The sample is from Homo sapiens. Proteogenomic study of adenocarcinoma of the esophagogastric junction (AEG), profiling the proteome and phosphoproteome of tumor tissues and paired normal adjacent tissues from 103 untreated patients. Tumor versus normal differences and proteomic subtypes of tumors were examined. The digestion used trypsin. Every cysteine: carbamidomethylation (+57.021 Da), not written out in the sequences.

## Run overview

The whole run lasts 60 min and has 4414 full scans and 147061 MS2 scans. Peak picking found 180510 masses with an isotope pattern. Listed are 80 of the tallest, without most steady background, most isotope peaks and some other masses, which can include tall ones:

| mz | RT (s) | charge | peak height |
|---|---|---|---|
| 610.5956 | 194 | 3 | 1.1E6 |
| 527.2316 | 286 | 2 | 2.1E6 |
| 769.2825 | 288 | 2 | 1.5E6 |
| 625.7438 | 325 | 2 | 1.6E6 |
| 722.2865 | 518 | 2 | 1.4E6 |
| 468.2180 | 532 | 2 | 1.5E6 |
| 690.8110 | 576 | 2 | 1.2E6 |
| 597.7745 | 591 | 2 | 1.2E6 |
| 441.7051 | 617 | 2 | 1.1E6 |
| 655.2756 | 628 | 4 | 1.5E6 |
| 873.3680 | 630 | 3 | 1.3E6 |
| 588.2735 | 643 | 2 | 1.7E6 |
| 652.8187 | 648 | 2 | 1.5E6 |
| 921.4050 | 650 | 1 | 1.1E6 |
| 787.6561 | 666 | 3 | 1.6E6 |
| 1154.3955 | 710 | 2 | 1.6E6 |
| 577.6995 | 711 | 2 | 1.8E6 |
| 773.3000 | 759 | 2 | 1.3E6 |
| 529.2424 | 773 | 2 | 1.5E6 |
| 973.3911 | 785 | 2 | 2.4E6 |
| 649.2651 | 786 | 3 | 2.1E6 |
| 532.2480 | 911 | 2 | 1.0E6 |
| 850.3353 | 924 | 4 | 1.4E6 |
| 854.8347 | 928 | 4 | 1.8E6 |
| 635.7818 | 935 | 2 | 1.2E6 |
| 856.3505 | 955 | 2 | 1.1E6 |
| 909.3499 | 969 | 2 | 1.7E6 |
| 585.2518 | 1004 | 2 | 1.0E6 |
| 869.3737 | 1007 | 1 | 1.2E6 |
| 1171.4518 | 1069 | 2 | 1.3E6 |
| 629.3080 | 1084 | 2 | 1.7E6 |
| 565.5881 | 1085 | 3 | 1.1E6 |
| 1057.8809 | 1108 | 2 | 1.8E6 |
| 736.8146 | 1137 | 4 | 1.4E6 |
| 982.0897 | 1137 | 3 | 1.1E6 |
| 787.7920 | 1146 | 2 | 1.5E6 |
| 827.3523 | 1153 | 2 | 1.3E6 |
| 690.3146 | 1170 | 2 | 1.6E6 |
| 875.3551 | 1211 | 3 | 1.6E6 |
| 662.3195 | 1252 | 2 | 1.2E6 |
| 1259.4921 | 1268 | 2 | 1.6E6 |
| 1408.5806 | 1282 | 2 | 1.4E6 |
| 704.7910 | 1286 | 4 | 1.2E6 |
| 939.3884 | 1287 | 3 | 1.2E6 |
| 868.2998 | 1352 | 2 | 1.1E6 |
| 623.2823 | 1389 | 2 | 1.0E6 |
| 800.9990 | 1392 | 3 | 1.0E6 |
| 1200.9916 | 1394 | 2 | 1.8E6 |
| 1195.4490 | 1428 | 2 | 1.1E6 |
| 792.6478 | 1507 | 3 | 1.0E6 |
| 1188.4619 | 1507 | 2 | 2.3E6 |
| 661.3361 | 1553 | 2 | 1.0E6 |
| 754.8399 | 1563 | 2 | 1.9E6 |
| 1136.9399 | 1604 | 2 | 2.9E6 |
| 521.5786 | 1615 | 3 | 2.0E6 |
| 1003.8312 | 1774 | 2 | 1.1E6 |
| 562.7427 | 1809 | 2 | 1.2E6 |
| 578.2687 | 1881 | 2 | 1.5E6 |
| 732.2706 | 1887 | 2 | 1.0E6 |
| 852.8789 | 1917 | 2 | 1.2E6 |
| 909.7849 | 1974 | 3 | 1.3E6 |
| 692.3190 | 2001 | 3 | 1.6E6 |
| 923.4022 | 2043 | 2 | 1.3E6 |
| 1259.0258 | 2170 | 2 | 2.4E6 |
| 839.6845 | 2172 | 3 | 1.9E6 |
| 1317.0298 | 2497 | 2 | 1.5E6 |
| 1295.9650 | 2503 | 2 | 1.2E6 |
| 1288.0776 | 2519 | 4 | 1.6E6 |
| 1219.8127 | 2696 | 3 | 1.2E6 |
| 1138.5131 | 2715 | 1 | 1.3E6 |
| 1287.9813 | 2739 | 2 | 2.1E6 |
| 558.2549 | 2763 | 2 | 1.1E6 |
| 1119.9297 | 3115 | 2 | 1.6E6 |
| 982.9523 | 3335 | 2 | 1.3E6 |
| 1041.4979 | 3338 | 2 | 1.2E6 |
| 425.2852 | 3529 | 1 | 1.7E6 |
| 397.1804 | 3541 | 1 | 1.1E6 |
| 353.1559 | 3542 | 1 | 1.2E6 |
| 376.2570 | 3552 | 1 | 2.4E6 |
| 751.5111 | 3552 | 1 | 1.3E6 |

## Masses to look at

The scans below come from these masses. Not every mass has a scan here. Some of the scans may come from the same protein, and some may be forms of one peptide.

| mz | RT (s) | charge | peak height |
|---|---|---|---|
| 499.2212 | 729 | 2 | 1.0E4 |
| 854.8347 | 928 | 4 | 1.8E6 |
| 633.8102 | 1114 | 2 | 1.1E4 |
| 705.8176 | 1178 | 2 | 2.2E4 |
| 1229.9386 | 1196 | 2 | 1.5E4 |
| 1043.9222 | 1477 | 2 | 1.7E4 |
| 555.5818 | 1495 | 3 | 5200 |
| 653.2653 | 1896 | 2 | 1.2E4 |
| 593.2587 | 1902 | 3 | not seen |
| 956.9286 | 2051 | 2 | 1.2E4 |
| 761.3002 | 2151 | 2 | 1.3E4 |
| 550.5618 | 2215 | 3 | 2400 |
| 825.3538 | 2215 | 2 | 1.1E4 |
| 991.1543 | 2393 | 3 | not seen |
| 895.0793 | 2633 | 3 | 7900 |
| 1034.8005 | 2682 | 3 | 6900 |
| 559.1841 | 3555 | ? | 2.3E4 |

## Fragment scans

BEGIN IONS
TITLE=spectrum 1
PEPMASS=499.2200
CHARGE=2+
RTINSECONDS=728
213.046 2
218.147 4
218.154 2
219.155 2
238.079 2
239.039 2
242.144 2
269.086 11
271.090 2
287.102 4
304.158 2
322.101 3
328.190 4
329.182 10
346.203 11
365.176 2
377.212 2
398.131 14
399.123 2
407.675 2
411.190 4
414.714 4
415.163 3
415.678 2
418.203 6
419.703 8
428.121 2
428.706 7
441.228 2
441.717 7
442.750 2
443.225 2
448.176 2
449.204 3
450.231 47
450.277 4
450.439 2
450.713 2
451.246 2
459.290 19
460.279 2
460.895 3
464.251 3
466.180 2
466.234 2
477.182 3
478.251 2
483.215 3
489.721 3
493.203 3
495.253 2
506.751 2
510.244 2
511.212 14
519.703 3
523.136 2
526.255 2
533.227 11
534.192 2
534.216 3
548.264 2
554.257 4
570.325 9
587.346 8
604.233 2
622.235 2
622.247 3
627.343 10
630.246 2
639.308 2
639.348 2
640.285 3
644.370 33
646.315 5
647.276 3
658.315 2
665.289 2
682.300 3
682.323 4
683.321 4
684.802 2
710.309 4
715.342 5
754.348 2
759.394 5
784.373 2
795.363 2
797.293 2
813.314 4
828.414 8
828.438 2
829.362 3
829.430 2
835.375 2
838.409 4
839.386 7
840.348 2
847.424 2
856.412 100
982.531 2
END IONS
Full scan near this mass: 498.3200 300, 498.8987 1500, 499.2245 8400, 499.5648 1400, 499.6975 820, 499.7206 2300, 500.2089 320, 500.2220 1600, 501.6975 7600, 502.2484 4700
Top hit: AS[Phospho]DGQLQAK
Reliability: very strong
Protein: SH2 domain-containing protein 3A (SH2D3A, Q9BRG2)
Explained peaks:
y2	218.147
b2	239.039
y3-NH3	329.182
y3	346.203
y8-H3PO4++	414.714
precursor-H3PO4++	450.231
y4	459.290
b6-H3PO4	554.257
y5-NH3	570.325
y5	587.346
y6-NH3	627.343
y6	644.370
b7-H3PO4	682.323
y7	759.394
y8-H3PO4	828.414

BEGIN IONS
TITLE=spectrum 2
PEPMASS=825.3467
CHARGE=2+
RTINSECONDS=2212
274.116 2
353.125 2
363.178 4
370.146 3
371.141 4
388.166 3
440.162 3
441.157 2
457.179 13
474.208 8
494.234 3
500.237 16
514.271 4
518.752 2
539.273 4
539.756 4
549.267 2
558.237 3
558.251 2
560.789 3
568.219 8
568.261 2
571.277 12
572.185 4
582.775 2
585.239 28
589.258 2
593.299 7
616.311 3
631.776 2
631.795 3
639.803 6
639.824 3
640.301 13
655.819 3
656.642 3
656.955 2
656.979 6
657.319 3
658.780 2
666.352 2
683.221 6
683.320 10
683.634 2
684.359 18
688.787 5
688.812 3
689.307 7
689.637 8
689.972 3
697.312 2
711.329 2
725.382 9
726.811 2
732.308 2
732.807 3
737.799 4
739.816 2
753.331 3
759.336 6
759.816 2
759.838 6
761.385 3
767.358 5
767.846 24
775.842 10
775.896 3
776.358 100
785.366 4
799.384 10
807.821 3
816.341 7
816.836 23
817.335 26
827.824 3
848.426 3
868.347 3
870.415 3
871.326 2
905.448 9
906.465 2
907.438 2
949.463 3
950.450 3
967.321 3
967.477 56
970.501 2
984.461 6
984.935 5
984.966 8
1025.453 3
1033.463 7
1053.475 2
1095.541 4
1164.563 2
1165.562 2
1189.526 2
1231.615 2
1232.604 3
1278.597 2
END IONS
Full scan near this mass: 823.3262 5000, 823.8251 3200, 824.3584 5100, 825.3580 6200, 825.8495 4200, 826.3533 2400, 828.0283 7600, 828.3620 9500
Top hit: WSNS[Phospho]QPADLAHMGR
Reliability: very strong
Protein: SH2 domain-containing protein 3A (SH2D3A, Q9BRG2)
Explained peaks:
b2	274.116
y3	363.178
b3-H2O	370.146
b3-NH3	371.141
b3	388.166
b4-H3PO4	457.179
y4	500.237
y10-H2O++	539.273
y10-NH3++	539.756
y5	571.277
y11-H3PO4++	582.775
b5-H3PO4	585.239
y11++	631.776
y12-H3PO4++	639.803
b5	683.221
y13-H3PO4++	683.320
y6	684.359
y12++	688.787
b13-H3PO4++	689.307
y13++	732.308
y13++ isotope	732.807
b7-H3PO4	753.331
precursor-H3PO4++	776.358
y7	799.384
precursor-H2O++	816.341
precursor-NH3++	816.836
precursor-NH3++ isotope	817.335
b8-H3PO4	868.347
y8	870.415
y9-H2O	949.463
y9-NH3	950.450
y9	967.477
y10	1095.541
y11-H3PO4	1164.563
y11-H3PO4 isotope	1165.562
b11-H3PO4	1189.526
y12-H3PO4	1278.597

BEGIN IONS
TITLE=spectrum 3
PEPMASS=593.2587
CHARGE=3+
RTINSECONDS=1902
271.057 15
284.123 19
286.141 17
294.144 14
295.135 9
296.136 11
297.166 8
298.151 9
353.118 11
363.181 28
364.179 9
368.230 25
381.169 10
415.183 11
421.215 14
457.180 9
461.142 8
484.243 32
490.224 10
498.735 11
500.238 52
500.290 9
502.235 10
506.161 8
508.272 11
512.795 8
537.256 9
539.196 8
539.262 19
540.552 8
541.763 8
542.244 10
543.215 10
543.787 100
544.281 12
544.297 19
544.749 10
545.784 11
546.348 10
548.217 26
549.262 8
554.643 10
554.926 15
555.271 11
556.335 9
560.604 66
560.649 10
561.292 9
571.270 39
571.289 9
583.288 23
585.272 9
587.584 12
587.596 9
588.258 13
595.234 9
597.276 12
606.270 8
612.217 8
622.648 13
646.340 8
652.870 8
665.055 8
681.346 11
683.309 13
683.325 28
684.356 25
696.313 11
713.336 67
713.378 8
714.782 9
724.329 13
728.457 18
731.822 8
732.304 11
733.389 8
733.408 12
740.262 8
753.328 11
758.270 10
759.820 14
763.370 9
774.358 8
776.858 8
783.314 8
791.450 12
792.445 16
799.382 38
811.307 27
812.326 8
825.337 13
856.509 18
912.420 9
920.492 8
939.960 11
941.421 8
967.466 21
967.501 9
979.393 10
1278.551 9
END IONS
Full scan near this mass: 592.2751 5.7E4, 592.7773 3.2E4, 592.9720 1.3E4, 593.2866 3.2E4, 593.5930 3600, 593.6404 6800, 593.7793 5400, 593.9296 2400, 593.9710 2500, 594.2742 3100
Against scan 2, the neutral mass is about 128.08 Da heavier. Shared peaks include that scan's y3, y4, y5, y6, y7, y9 and y13++. Shifted by that mass: scan 2's b5 to 811.307 (b6 here).
Top hit: KWSNS[Phospho]QPADLAHMGR
Reliability: weak
Other candidates: KWS[Phospho]NSQPADLAHMGR [weak]
These differ only in where the modification sits.
Protein: SH2 domain-containing protein 3A (SH2D3A, Q9BRG2)
Explained peaks, assuming the first:
int PAD	284.123
y5++	286.141
b2-H2O	297.166
b2-NH3	298.151
y3	363.181
y9++	484.243
b9-H3PO4++	498.735
y4	500.238
b9-NH3++	539.196
y10-H2O++	539.262
b10-H3PO4++	555.271
precursor-H3PO4+++	560.604
y5	571.270
b5-H3PO4	585.272
precursor-NH3+++	587.596
y13-H3PO4++	683.325
y6	684.356
b6-H3PO4	713.336
y13++	732.304
a6	783.314
y7	799.382
b6	811.307
y14++	825.337
y9	967.466
b8	979.393
b11	1278.551

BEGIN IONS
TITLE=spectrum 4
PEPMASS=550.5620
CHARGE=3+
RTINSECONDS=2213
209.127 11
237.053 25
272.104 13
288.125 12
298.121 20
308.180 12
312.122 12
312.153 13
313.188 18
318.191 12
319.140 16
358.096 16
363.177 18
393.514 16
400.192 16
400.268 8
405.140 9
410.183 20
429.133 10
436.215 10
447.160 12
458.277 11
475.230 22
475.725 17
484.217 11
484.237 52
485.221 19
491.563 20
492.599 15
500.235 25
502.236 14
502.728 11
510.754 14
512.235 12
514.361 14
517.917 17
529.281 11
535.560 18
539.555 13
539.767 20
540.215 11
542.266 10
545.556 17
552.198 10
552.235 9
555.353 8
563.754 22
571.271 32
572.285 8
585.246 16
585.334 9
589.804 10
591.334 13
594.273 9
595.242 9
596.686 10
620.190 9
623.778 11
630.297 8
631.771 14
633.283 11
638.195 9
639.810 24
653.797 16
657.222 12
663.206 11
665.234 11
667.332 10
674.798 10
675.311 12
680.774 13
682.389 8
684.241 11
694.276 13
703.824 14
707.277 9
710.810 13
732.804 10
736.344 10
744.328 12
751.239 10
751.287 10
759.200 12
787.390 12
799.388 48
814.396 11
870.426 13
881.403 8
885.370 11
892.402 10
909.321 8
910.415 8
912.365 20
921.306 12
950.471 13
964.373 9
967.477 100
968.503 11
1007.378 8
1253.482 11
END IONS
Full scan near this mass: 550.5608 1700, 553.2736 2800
The same neutral mass as scan 2, at another charge and at about the same time. A modification may sit on another residue here, which would move the fragments between the two sites. The peaks in common include scan 2's y3, y4, y5, y7, y8 and y9.
Top hit: WS[Phospho]NSQPADLAHMGR
Reliability: weak
Other candidates: WSNS[Phospho]QPADLAHMGR [weak]
These differ only in where the modification sits.
Protein: SH2 domain-containing protein 3A (SH2D3A, Q9BRG2)
Explained peaks, assuming the first:
y3	363.177
y7++	400.192
y9-H2O++	475.230
y9-NH3++	475.725
y9++	484.237
y4	500.235
y5	571.271
y6-NH3	667.332
y7	799.388
y8	870.426
y9	967.477

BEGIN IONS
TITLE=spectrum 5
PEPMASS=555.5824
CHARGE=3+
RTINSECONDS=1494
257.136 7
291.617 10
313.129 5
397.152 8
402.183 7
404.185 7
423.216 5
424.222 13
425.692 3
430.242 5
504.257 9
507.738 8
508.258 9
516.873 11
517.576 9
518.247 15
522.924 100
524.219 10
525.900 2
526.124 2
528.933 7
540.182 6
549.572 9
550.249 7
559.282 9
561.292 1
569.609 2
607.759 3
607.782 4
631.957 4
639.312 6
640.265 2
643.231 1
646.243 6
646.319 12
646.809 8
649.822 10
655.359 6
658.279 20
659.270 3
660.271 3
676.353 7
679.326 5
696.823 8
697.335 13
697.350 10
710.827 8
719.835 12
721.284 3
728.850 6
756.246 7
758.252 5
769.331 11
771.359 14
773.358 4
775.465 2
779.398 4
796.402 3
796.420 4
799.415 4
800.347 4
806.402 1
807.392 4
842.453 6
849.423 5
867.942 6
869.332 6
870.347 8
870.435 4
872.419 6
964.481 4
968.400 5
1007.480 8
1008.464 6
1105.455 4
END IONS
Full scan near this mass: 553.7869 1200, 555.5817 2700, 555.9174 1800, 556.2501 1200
Top hit: S[Phospho]ESRTDLVHHFEK
Reliability: weak
Other candidates: SES[Phospho]RTDLVHHFEK [very weak]; SESRT[Phospho]DLVHHFEK [very weak]
These differ only in where the modification sits.
Protein: Very large A-kinase anchor protein (CRYBG3, Q68DQ2)
Explained peaks, assuming the first:
y3	423.216
precursor-H3PO4+++	522.924
b4	540.182
precursor-H2O+++	549.572
b6-H3PO4	658.279
y5-H2O	679.326
y5	697.335
b12-H3PO4++	710.827
b6	756.246
b7-H3PO4	771.359
y6	796.402
b7	869.332
b8	968.400
b9-H3PO4	1007.480
b9	1105.455

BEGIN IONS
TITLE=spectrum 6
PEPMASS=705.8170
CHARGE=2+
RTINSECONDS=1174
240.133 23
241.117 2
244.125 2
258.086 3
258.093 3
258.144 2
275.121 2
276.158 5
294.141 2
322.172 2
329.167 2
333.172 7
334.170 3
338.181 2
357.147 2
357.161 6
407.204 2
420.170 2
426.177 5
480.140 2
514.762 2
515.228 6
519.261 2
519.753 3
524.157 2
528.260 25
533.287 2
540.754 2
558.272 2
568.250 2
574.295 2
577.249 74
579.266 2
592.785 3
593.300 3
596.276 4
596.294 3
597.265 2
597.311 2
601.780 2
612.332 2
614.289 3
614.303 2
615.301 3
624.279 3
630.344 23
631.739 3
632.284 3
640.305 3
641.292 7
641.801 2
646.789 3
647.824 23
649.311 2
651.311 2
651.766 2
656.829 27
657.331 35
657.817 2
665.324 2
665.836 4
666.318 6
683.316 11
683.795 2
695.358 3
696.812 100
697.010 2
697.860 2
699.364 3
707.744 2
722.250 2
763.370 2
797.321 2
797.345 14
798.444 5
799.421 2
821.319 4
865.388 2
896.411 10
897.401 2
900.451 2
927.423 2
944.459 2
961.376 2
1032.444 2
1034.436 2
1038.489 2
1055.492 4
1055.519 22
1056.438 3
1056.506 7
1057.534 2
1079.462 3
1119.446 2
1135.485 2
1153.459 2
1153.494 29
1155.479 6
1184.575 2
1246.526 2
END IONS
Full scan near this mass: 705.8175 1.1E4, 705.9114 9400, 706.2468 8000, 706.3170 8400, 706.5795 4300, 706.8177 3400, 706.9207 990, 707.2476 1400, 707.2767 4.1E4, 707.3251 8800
Top hit: EKPCVS[Phospho]PTVGEK
Reliability: very strong
Protein: Very large A-kinase anchor protein (CRYBG3, Q68DQ2)
Explained peaks:
b2-H2O	240.133
b2-NH3	241.117
b2	258.144
y2	276.158
y3	333.172
int PCV	357.161
b4	515.228
b10-H3PO4++	519.261
int PCVS[Phospho]	524.157
y10-H3PO4++	528.260
y5	533.287
b10++	568.250
y10++	577.249
b5-H2O	596.294
b5-NH3	597.265
y6-H2O	612.332
b5	614.303
y6	630.344
y11-H2O++	632.284
y11++	641.292
precursor-H3PO4++	656.829
precursor-H3PO4++ isotope	657.331
b6-H3PO4	683.316
precursor-H2O++	696.812
y7-H3PO4	699.364
y7	797.345
y8-H3PO4	798.444
y8	896.411
b8-H2O	961.376
y10-H3PO4	1055.519
y9	1056.438
b10	1135.485
y10	1153.494
b11-H2O	1246.526

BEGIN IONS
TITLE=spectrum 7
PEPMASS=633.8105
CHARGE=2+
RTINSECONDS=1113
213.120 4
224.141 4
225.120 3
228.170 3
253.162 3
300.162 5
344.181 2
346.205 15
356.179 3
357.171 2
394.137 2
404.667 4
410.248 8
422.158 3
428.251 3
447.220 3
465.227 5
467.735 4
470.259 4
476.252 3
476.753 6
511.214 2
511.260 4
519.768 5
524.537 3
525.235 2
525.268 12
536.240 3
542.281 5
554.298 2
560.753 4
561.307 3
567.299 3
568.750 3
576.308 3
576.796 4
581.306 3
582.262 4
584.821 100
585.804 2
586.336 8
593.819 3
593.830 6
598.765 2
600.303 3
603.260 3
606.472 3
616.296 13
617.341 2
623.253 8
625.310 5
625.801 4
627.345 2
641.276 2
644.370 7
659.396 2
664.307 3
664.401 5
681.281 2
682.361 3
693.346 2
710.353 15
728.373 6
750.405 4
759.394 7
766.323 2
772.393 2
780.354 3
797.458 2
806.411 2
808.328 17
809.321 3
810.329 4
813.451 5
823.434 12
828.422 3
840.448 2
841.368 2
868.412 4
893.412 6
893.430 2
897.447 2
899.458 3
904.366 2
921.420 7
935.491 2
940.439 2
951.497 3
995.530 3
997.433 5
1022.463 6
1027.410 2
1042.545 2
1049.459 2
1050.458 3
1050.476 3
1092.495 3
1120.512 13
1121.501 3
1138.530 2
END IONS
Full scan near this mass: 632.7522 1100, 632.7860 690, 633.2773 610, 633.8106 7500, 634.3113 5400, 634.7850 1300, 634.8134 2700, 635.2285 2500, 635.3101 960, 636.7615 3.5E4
Relative to scan 1, this peptide measures about 269.18 Da heavier. Recurring here: that scan's y3, y6 and y7.
Top hit: LRAS[Phospho]DGQLQAK
Reliability: very strong
Protein: SH2 domain-containing protein 3A (SH2D3A, Q9BRG2)
Explained peaks:
b2-NH3	253.162
y3	346.205
b7++	404.667
b4-H3PO4	410.248
b9-H3PO4++	476.252
b9++	525.235
b5-H3PO4	525.268
b10++	560.753
y10-NH3++	568.750
precursor-H3PO4++	584.821
b5	623.253
precursor-NH3++	625.310
y6-NH3	627.345
y6	644.370
b7-H3PO4	710.353
y7	759.394
b7	808.328
b8-H3PO4	823.434
y8-H3PO4	828.422
a8	893.412
y9-H3PO4	899.458
b8	921.420
b9-H3PO4	951.497
y9	997.433
b9	1049.459
b10	1120.512

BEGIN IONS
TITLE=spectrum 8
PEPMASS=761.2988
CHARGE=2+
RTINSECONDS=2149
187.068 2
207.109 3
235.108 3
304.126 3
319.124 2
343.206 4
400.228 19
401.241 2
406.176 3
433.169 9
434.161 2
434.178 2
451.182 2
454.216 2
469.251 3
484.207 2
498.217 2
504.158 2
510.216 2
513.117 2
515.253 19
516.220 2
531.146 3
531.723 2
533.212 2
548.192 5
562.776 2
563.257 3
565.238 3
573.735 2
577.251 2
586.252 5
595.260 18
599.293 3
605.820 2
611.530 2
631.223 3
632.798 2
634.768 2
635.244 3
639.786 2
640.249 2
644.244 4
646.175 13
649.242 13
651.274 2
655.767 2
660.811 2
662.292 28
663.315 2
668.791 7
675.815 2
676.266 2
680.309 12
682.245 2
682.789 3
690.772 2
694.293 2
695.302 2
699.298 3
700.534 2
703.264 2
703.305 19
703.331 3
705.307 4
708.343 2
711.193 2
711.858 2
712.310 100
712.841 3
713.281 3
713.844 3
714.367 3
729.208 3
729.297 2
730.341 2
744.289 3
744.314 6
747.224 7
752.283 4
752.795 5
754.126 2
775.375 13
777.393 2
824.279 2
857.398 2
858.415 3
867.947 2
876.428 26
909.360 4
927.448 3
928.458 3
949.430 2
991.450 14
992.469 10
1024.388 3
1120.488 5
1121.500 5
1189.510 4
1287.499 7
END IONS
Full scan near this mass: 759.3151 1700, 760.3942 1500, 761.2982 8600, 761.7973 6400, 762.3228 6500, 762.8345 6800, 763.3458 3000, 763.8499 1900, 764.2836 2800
Top hit: SFS[Phospho]EDTLM[Oxidation]DGPAR
Reliability: very strong
Protein: SH2 domain-containing protein 3A (SH2D3A, Q9BRG2)
Explained peaks:
a2	207.109
b2	235.108
b3-H3PO4	304.126
y3	343.206
y4	400.228
b4-H3PO4	433.169
y5	515.253
b4	531.146
b5-H3PO4	548.192
y11-H3PO4++	595.260
y11-H2O++	635.244
y11++	644.244
b5	646.175
b6-H3PO4	649.242
y6	662.292
y12-H3PO4++	668.791
precursor-H3PO4++	712.310
b6-H2O	729.208
precursor-CH4SO++	729.297
b6	747.224
precursor-H2O++	752.283
precursor-NH3++	752.795
y7	775.375
y8-H2O	858.415
y8	876.428
b8-H3PO4	909.360
y9-CH4SO	927.448
y9-CH4SO isotope	928.458
y9	991.450
b9-H3PO4	1024.388
y10	1120.488
y10 isotope	1121.500
y11-H3PO4	1189.510
y11	1287.499

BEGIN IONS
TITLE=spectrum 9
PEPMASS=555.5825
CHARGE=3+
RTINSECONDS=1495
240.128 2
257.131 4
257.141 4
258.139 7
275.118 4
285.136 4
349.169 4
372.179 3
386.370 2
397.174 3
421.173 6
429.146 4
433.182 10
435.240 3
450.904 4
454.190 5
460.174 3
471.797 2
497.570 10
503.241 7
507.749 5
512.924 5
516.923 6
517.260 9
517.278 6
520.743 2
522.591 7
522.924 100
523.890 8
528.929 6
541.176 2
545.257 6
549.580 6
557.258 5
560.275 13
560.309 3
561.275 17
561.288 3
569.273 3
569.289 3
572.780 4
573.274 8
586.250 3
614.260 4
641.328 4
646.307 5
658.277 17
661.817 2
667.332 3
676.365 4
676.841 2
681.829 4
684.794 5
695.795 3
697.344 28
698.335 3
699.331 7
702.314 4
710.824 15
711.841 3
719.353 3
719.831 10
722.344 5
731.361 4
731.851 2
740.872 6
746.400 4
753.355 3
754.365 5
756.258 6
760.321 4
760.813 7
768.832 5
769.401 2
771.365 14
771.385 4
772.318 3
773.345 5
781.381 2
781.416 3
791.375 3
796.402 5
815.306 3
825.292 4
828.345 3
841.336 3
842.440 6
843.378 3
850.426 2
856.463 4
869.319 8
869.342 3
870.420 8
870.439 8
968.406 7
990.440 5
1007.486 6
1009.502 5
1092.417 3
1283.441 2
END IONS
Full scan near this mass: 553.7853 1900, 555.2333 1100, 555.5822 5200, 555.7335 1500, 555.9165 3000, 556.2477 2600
Top hit: S[Phospho]ESRTDLVHHFEK
Reliability: weak
Other candidates: SES[Phospho]RTDLVHHFEK [very weak]; SESRT[Phospho]DLVHHFEK [very weak]
These differ only in where the modification sits.
Protein: Very large A-kinase anchor protein (CRYBG3, Q68DQ2)
Explained peaks, assuming the first:
y2-H2O	258.139
y5++	349.169
precursor-H3PO4+++	522.924
precursor-H2O+++	549.580
y4	560.275
b10-H3PO4++	572.780
y10++	641.328
b11-H3PO4++	646.307
b6-H3PO4	658.277
y5	697.344
b12-H3PO4++	710.824
y12-NH3++	740.872
b6	756.258
b7-H3PO4	771.365
y6	796.402
a7	841.336
b7	869.342
b8-H3PO4	870.439
b8	968.406
b9-H3PO4	1007.486

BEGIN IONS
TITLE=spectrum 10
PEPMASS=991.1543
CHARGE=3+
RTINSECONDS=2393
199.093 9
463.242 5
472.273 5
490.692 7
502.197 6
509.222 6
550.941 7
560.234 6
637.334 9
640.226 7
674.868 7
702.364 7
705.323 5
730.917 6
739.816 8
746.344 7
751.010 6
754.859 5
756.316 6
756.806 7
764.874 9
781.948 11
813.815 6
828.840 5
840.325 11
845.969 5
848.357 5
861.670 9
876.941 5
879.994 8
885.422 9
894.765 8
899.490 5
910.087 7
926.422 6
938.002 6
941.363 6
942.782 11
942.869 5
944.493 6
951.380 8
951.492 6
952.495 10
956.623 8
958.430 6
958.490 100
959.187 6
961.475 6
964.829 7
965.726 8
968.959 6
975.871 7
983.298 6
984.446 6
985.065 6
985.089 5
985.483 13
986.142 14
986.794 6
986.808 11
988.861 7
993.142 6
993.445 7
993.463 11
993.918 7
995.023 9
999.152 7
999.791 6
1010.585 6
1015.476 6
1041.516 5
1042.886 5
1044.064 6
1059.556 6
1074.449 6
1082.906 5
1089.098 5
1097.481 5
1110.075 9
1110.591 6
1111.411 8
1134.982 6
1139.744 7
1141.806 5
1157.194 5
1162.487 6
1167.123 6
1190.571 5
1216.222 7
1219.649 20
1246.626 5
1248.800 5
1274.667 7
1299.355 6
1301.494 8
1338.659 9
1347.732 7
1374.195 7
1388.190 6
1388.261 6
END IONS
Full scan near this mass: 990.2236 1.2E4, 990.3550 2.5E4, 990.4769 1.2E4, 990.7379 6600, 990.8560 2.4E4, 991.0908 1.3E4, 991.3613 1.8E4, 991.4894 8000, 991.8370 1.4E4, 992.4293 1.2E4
Top hit: KS[Phospho]QESLTENPSETLKPATSISSISQTK
Reliability: weak
Other candidates: KSQES[Phospho]LTENPSETLKPATSISSISQTK [very weak]
These differ only in where the modification sits.
Protein: Neurobeachin (NBEA, Q8NFP9)
Explained peaks, assuming the first:
int ETLK	472.273
b5	640.226
y14++	730.917
b13++	756.316
y16++	845.969
b8-H3PO4	885.422
y18++	938.002
precursor-H3PO4+++	958.490
precursor-NH3+++	985.483
y19++	995.023
y20++	1059.556
y21++	1110.075
y12	1219.649
y24++	1274.667
y25++	1338.659
y13	1347.732

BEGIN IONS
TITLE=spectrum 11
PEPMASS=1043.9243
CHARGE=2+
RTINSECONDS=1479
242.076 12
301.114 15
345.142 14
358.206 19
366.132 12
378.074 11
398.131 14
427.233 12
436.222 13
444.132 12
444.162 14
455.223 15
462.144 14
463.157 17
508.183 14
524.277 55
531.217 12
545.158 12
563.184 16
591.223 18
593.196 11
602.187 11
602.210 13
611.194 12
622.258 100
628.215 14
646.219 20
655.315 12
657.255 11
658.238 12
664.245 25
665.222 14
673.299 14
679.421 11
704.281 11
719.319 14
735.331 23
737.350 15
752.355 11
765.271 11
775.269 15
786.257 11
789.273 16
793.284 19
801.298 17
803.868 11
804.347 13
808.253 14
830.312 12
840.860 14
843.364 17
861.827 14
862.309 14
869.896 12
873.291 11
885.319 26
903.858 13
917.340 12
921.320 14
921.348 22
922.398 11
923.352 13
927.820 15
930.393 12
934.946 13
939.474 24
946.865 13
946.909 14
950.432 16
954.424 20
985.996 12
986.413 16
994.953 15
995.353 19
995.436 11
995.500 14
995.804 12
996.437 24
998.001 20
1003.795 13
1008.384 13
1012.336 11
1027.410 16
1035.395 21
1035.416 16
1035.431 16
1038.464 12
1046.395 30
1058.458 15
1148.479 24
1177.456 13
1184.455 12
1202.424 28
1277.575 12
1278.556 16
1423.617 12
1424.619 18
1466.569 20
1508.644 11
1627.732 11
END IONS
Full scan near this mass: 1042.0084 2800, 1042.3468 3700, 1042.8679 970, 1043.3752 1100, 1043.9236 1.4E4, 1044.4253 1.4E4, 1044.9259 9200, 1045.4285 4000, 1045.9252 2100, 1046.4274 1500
Top hit: SDGSDTTEQESTNLPS[Phospho]PNK
Reliability: very strong
Protein: Very large A-kinase anchor protein (CRYBG3, Q68DQ2)
Explained peaks:
b3-H2O	242.076
int QES	345.142
y3	358.206
y4-H3PO4	427.233
b5-H2O	444.132
b5	462.144
y4-NH3	508.183
y5-H3PO4	524.277
b6	563.184
y5	622.258
b7-H2O	646.219
b7	664.245
y6	735.331
b8-H2O	775.269
b8	793.284
y14-H2O++	804.347
b9	921.348
y9-H3PO4	939.474
y8	950.432
precursor-H3PO4++	994.953
precursor-NH3++	1035.416
y10-H2O	1148.479
y12	1423.617
y12 isotope	1424.619

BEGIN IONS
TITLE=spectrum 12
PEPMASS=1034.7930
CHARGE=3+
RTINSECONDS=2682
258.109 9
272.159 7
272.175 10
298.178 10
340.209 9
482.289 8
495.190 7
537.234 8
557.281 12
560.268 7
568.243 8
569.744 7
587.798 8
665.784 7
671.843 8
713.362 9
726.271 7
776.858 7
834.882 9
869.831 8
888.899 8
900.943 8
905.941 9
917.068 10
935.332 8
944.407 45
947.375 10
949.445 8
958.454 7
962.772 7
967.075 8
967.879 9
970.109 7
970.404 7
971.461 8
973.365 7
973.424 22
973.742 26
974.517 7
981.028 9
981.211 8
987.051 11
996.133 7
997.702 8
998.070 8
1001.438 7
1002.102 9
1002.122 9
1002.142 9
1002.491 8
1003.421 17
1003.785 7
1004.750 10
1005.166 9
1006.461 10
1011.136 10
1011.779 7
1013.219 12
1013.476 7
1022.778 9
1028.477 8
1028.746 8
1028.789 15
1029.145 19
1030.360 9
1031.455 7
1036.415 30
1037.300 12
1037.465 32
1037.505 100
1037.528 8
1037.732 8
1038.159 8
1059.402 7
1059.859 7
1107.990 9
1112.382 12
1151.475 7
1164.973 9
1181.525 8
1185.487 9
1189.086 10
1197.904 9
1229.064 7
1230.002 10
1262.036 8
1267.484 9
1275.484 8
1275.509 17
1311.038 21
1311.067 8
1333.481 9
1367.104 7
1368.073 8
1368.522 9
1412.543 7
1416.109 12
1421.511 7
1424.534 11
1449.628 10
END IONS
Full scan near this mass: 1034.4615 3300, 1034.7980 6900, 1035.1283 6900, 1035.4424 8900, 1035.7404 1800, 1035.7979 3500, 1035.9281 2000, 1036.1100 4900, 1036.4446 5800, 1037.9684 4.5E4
Top hit: no reliable match

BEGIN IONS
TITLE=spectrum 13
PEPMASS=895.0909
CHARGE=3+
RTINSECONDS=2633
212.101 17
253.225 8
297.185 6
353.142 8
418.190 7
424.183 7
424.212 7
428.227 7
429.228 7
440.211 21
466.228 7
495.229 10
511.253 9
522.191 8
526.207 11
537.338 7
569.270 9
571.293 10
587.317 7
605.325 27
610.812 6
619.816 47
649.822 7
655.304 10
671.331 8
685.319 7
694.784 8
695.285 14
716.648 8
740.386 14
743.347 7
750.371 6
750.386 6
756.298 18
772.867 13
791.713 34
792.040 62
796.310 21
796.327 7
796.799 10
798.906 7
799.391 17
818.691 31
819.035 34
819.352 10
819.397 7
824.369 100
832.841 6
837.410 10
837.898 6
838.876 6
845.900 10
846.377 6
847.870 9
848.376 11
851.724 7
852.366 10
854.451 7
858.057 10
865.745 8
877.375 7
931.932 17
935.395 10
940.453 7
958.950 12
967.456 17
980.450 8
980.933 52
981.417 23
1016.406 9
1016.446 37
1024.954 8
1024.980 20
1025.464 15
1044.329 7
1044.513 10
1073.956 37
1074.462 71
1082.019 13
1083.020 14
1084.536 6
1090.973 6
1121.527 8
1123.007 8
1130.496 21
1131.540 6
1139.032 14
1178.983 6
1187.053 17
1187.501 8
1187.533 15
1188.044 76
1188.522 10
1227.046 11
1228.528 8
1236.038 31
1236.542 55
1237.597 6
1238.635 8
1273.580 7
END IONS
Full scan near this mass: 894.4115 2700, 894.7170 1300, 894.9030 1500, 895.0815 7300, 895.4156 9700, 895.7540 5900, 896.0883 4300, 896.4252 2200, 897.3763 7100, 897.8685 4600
Top hit: IVPNIDAGSIISDTERS[Phospho]DDGKESGK
Reliability: weak
Other candidates: IVPNIDAGSIISDT[Phospho]ERSDDGKESGK [very weak]; IVPNIDAGSIIS[Phospho]DTERSDDGKESGK [very weak]
These differ only in where the modification sits.
Protein: Neurobeachin (NBEA, Q8NFP9)
Explained peaks, assuming the first:
y8++	418.190
int PNID	440.211
int PNIDA	511.253
b5	537.338
y6-H2O	587.317
y6	605.325
y12++	694.784
y23+++	824.369
y15++	852.366
y18-H3PO4++	931.932
y19-H3PO4++	967.456
y18++	980.933
y19++	1016.446
y20-H3PO4++	1024.980
y20++	1073.956
y20++ isotope	1074.462
y21++	1130.496
y23-H3PO4++	1187.053
y22++	1187.533
b22-H2O++	1188.044
b22-NH3++	1188.522
y23-H2O++	1227.046
y23++	1236.038
y23++ isotope	1236.542

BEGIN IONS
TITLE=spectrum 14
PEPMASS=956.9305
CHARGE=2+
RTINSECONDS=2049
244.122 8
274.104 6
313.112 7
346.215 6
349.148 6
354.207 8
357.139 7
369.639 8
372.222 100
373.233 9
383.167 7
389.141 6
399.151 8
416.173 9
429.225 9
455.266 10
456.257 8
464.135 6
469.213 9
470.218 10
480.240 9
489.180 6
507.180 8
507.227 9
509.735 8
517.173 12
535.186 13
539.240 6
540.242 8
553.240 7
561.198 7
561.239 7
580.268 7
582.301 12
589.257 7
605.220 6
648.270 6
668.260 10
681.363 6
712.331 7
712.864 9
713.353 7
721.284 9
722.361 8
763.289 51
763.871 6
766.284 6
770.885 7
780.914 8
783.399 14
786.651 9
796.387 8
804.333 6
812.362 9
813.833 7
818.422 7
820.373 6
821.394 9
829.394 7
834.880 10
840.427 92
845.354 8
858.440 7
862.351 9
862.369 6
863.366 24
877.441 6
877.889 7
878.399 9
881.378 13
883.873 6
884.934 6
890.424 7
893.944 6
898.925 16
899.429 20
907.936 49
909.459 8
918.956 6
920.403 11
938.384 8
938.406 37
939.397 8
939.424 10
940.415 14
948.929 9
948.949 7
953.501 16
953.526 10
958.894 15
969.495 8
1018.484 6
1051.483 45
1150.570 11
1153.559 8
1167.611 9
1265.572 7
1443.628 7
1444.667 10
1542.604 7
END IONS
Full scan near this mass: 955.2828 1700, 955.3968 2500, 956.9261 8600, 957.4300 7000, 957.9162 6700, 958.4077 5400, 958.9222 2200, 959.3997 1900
Top hit: ASDTCLDVIGGRDT[Phospho]PGAK
Reliability: very strong
Protein: Very large A-kinase anchor protein (CRYBG3, Q68DQ2)
Explained peaks:
b3	274.104
b4-H2O	357.139
y4	372.222
y5-H3PO4	455.266
b5-H2O	517.173
b5	535.186
y5	553.240
b6	648.270
y6	668.260
b7	763.289
y8-H3PO4	783.399
y15++	820.373
b17-H3PO4++	834.880
y9-H3PO4	840.427
b8	862.369
y8-H2O	863.366
y16++	877.889
y16++ isotope	878.399
y8	881.378
b17++	883.873
precursor-H3PO4++	907.936
y9-H2O	920.403
y9	938.406
y10-H3PO4	953.526
y10	1051.483
y11	1150.570
y12-H3PO4	1167.611
y12	1265.572
b14-H3PO4	1443.628

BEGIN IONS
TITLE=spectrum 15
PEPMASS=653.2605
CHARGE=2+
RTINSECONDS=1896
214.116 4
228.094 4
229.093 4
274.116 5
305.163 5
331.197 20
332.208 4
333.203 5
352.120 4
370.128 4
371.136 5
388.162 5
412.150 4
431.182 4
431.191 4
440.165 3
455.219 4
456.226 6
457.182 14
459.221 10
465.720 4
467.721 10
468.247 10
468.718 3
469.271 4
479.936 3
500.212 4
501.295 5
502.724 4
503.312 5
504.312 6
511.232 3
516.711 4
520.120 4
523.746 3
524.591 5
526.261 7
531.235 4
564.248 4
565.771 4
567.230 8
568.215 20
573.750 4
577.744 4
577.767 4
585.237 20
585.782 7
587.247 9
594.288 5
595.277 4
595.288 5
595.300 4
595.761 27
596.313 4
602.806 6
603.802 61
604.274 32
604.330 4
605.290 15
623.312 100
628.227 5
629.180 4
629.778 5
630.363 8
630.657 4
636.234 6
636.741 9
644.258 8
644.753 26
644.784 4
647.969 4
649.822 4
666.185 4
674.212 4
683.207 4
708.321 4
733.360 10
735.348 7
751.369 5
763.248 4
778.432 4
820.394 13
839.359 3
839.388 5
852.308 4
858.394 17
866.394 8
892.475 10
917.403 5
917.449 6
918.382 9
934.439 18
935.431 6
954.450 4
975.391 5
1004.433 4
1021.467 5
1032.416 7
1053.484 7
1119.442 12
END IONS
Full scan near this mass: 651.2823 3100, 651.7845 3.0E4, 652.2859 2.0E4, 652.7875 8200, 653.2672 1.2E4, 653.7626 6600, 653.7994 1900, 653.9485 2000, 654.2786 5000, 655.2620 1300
Relative to scan 2, this peptide measures about 344.17 Da lighter. Recurring here: that scan's b2, b3 and b5. Moved by the same mass, divided by the ion's charge: that scan's y7 to 455.219 (y4 here), y9 to 623.312 (y6 here), y10 to 751.369 (y7 here), y12++ to 516.711 (y9++ here).
Top hit: WSNS[Phospho]QPADLAH
Reliability: very strong
Protein: SH2 domain-containing protein 3A (SH2D3A, Q9BRG2)
Explained peaks:
b2	274.116
b3-NH3	371.136
b3	388.162
y4	455.219
b4-H3PO4	457.182
y9-H3PO4++	467.721
y10-H3PO4++	511.232
y9++	516.711
y5	526.261
b5-H3PO4	585.237
precursor-H3PO4++	604.274
y6	623.312
precursor-H2O++	644.258
precursor-NH3++	644.753
b5-NH3	666.185
b5	683.207
y7-H2O	733.360
y7	751.369
b6-NH3	763.248
y8-H3PO4	820.394
y8	918.382
y9-H3PO4	934.439
y10-H3PO4	1021.467
y9	1032.416
y10	1119.442

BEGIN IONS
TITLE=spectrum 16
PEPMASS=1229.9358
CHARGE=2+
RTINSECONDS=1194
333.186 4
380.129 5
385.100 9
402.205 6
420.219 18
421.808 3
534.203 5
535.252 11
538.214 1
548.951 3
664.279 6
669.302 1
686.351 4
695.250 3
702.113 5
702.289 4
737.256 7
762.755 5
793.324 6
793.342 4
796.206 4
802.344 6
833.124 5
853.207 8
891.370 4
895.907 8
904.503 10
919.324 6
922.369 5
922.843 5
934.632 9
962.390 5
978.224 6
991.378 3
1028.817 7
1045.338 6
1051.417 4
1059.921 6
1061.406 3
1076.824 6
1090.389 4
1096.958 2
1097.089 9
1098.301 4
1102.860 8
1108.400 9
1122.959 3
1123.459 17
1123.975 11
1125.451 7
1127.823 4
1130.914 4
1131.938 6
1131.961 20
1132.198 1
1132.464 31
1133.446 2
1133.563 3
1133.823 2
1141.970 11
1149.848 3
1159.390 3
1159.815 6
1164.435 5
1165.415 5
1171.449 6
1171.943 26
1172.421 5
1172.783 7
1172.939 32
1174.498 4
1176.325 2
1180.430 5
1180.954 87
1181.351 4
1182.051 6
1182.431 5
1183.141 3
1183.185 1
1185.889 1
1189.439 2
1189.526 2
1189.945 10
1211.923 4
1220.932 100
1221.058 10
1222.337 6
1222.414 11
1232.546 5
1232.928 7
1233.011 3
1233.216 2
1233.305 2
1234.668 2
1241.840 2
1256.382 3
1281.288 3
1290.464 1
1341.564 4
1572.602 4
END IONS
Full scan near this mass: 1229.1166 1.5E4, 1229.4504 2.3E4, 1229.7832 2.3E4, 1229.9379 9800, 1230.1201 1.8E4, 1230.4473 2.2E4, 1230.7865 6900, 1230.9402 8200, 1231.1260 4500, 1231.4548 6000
Top hit: EDLTS[Phospho]DEEQRSS[Phospho]EEEDSASR
Reliability: weak
Other candidates: EDLTS[Phospho]DEEQRS[Phospho]SEEEDSASR [very weak]; EDLT[Phospho]SDEEQRSS[Phospho]EEEDSASR [very weak]; EDLT[Phospho]SDEEQRS[Phospho]SEEEDSASR [very weak]
These differ only in where the modification sits.
Protein: FYVE, RhoGEF and PH domain-containing protein 5 (FGD5, Q6ZNL6), if the peptide is right
Explained peaks, assuming the first:
y3	333.186
y4-H2O	402.205
y4	420.219
y5	535.252
y6	664.279
y7	793.324
y8	922.369
y9-H3PO4	991.378
y10-NH3	1159.390
y19++	1165.415
precursor-H3PO4++	1180.954
precursor-H2O++	1220.932
y13-NH3	1572.602

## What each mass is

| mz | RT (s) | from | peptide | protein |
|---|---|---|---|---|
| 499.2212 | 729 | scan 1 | AS[Phospho]DGQLQAK | SH2D3A |
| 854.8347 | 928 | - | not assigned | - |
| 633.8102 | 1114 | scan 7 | LRAS[Phospho]DGQLQAK | SH2D3A |
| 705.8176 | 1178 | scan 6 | EKPCVS[Phospho]PTVGEK | CRYBG3 |
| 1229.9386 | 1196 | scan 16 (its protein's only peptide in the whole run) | EDLTS[Phospho]DEEQRSS[Phospho]EEEDSASR (only a guess) | FGD5, if the peptide is right (rests on one peptide) |
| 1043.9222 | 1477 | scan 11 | SDGSDTTEQESTNLPS[Phospho]PNK | CRYBG3 |
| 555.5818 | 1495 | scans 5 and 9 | S[Phospho]ESRTDLVHHFEK (site uncertain) | CRYBG3 |
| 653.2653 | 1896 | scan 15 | WSNS[Phospho]QPADLAH | SH2D3A |
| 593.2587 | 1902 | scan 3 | KWSNS[Phospho]QPADLAHMGR (site uncertain) | SH2D3A |
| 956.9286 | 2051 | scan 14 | ASDTCLDVIGGRDT[Phospho]PGAK | CRYBG3 |
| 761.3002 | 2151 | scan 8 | SFS[Phospho]EDTLM[Oxidation]DGPAR | SH2D3A |
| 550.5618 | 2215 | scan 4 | WS[Phospho]NSQPADLAHMGR (site uncertain) | SH2D3A |
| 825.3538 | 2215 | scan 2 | WSNS[Phospho]QPADLAHMGR | SH2D3A |
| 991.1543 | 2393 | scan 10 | KS[Phospho]QESLTENPSETLKPATSISSISQTK (site uncertain) | NBEA |
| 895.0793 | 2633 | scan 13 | IVPNIDAGSIISDTERS[Phospho]DDGKESGK (site uncertain) | NBEA |
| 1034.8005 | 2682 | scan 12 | not assigned | - |
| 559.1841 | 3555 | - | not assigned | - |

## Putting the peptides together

- Scans 1, 2, 3, 4, 7, 8 and 15: 6 peptides of SH2 domain-containing protein 3A (SH2D3A, Q9BRG2). These scans cover residues 123-135, 143-157 and 198-208 of its 576 residues.
- Scans 5, 6, 9, 11 and 14: 4 peptides of Very large A-kinase anchor protein (CRYBG3, Q68DQ2). These scans cover residues 442-460, 1275-1286, 2042-2054 and 2889-2906 of its 2970 residues.
- Scans 10 and 13: 2 peptides of Neurobeachin (NBEA, Q8NFP9). These scans cover residues 1251-1275 and 1713-1739 of its 2946 residues.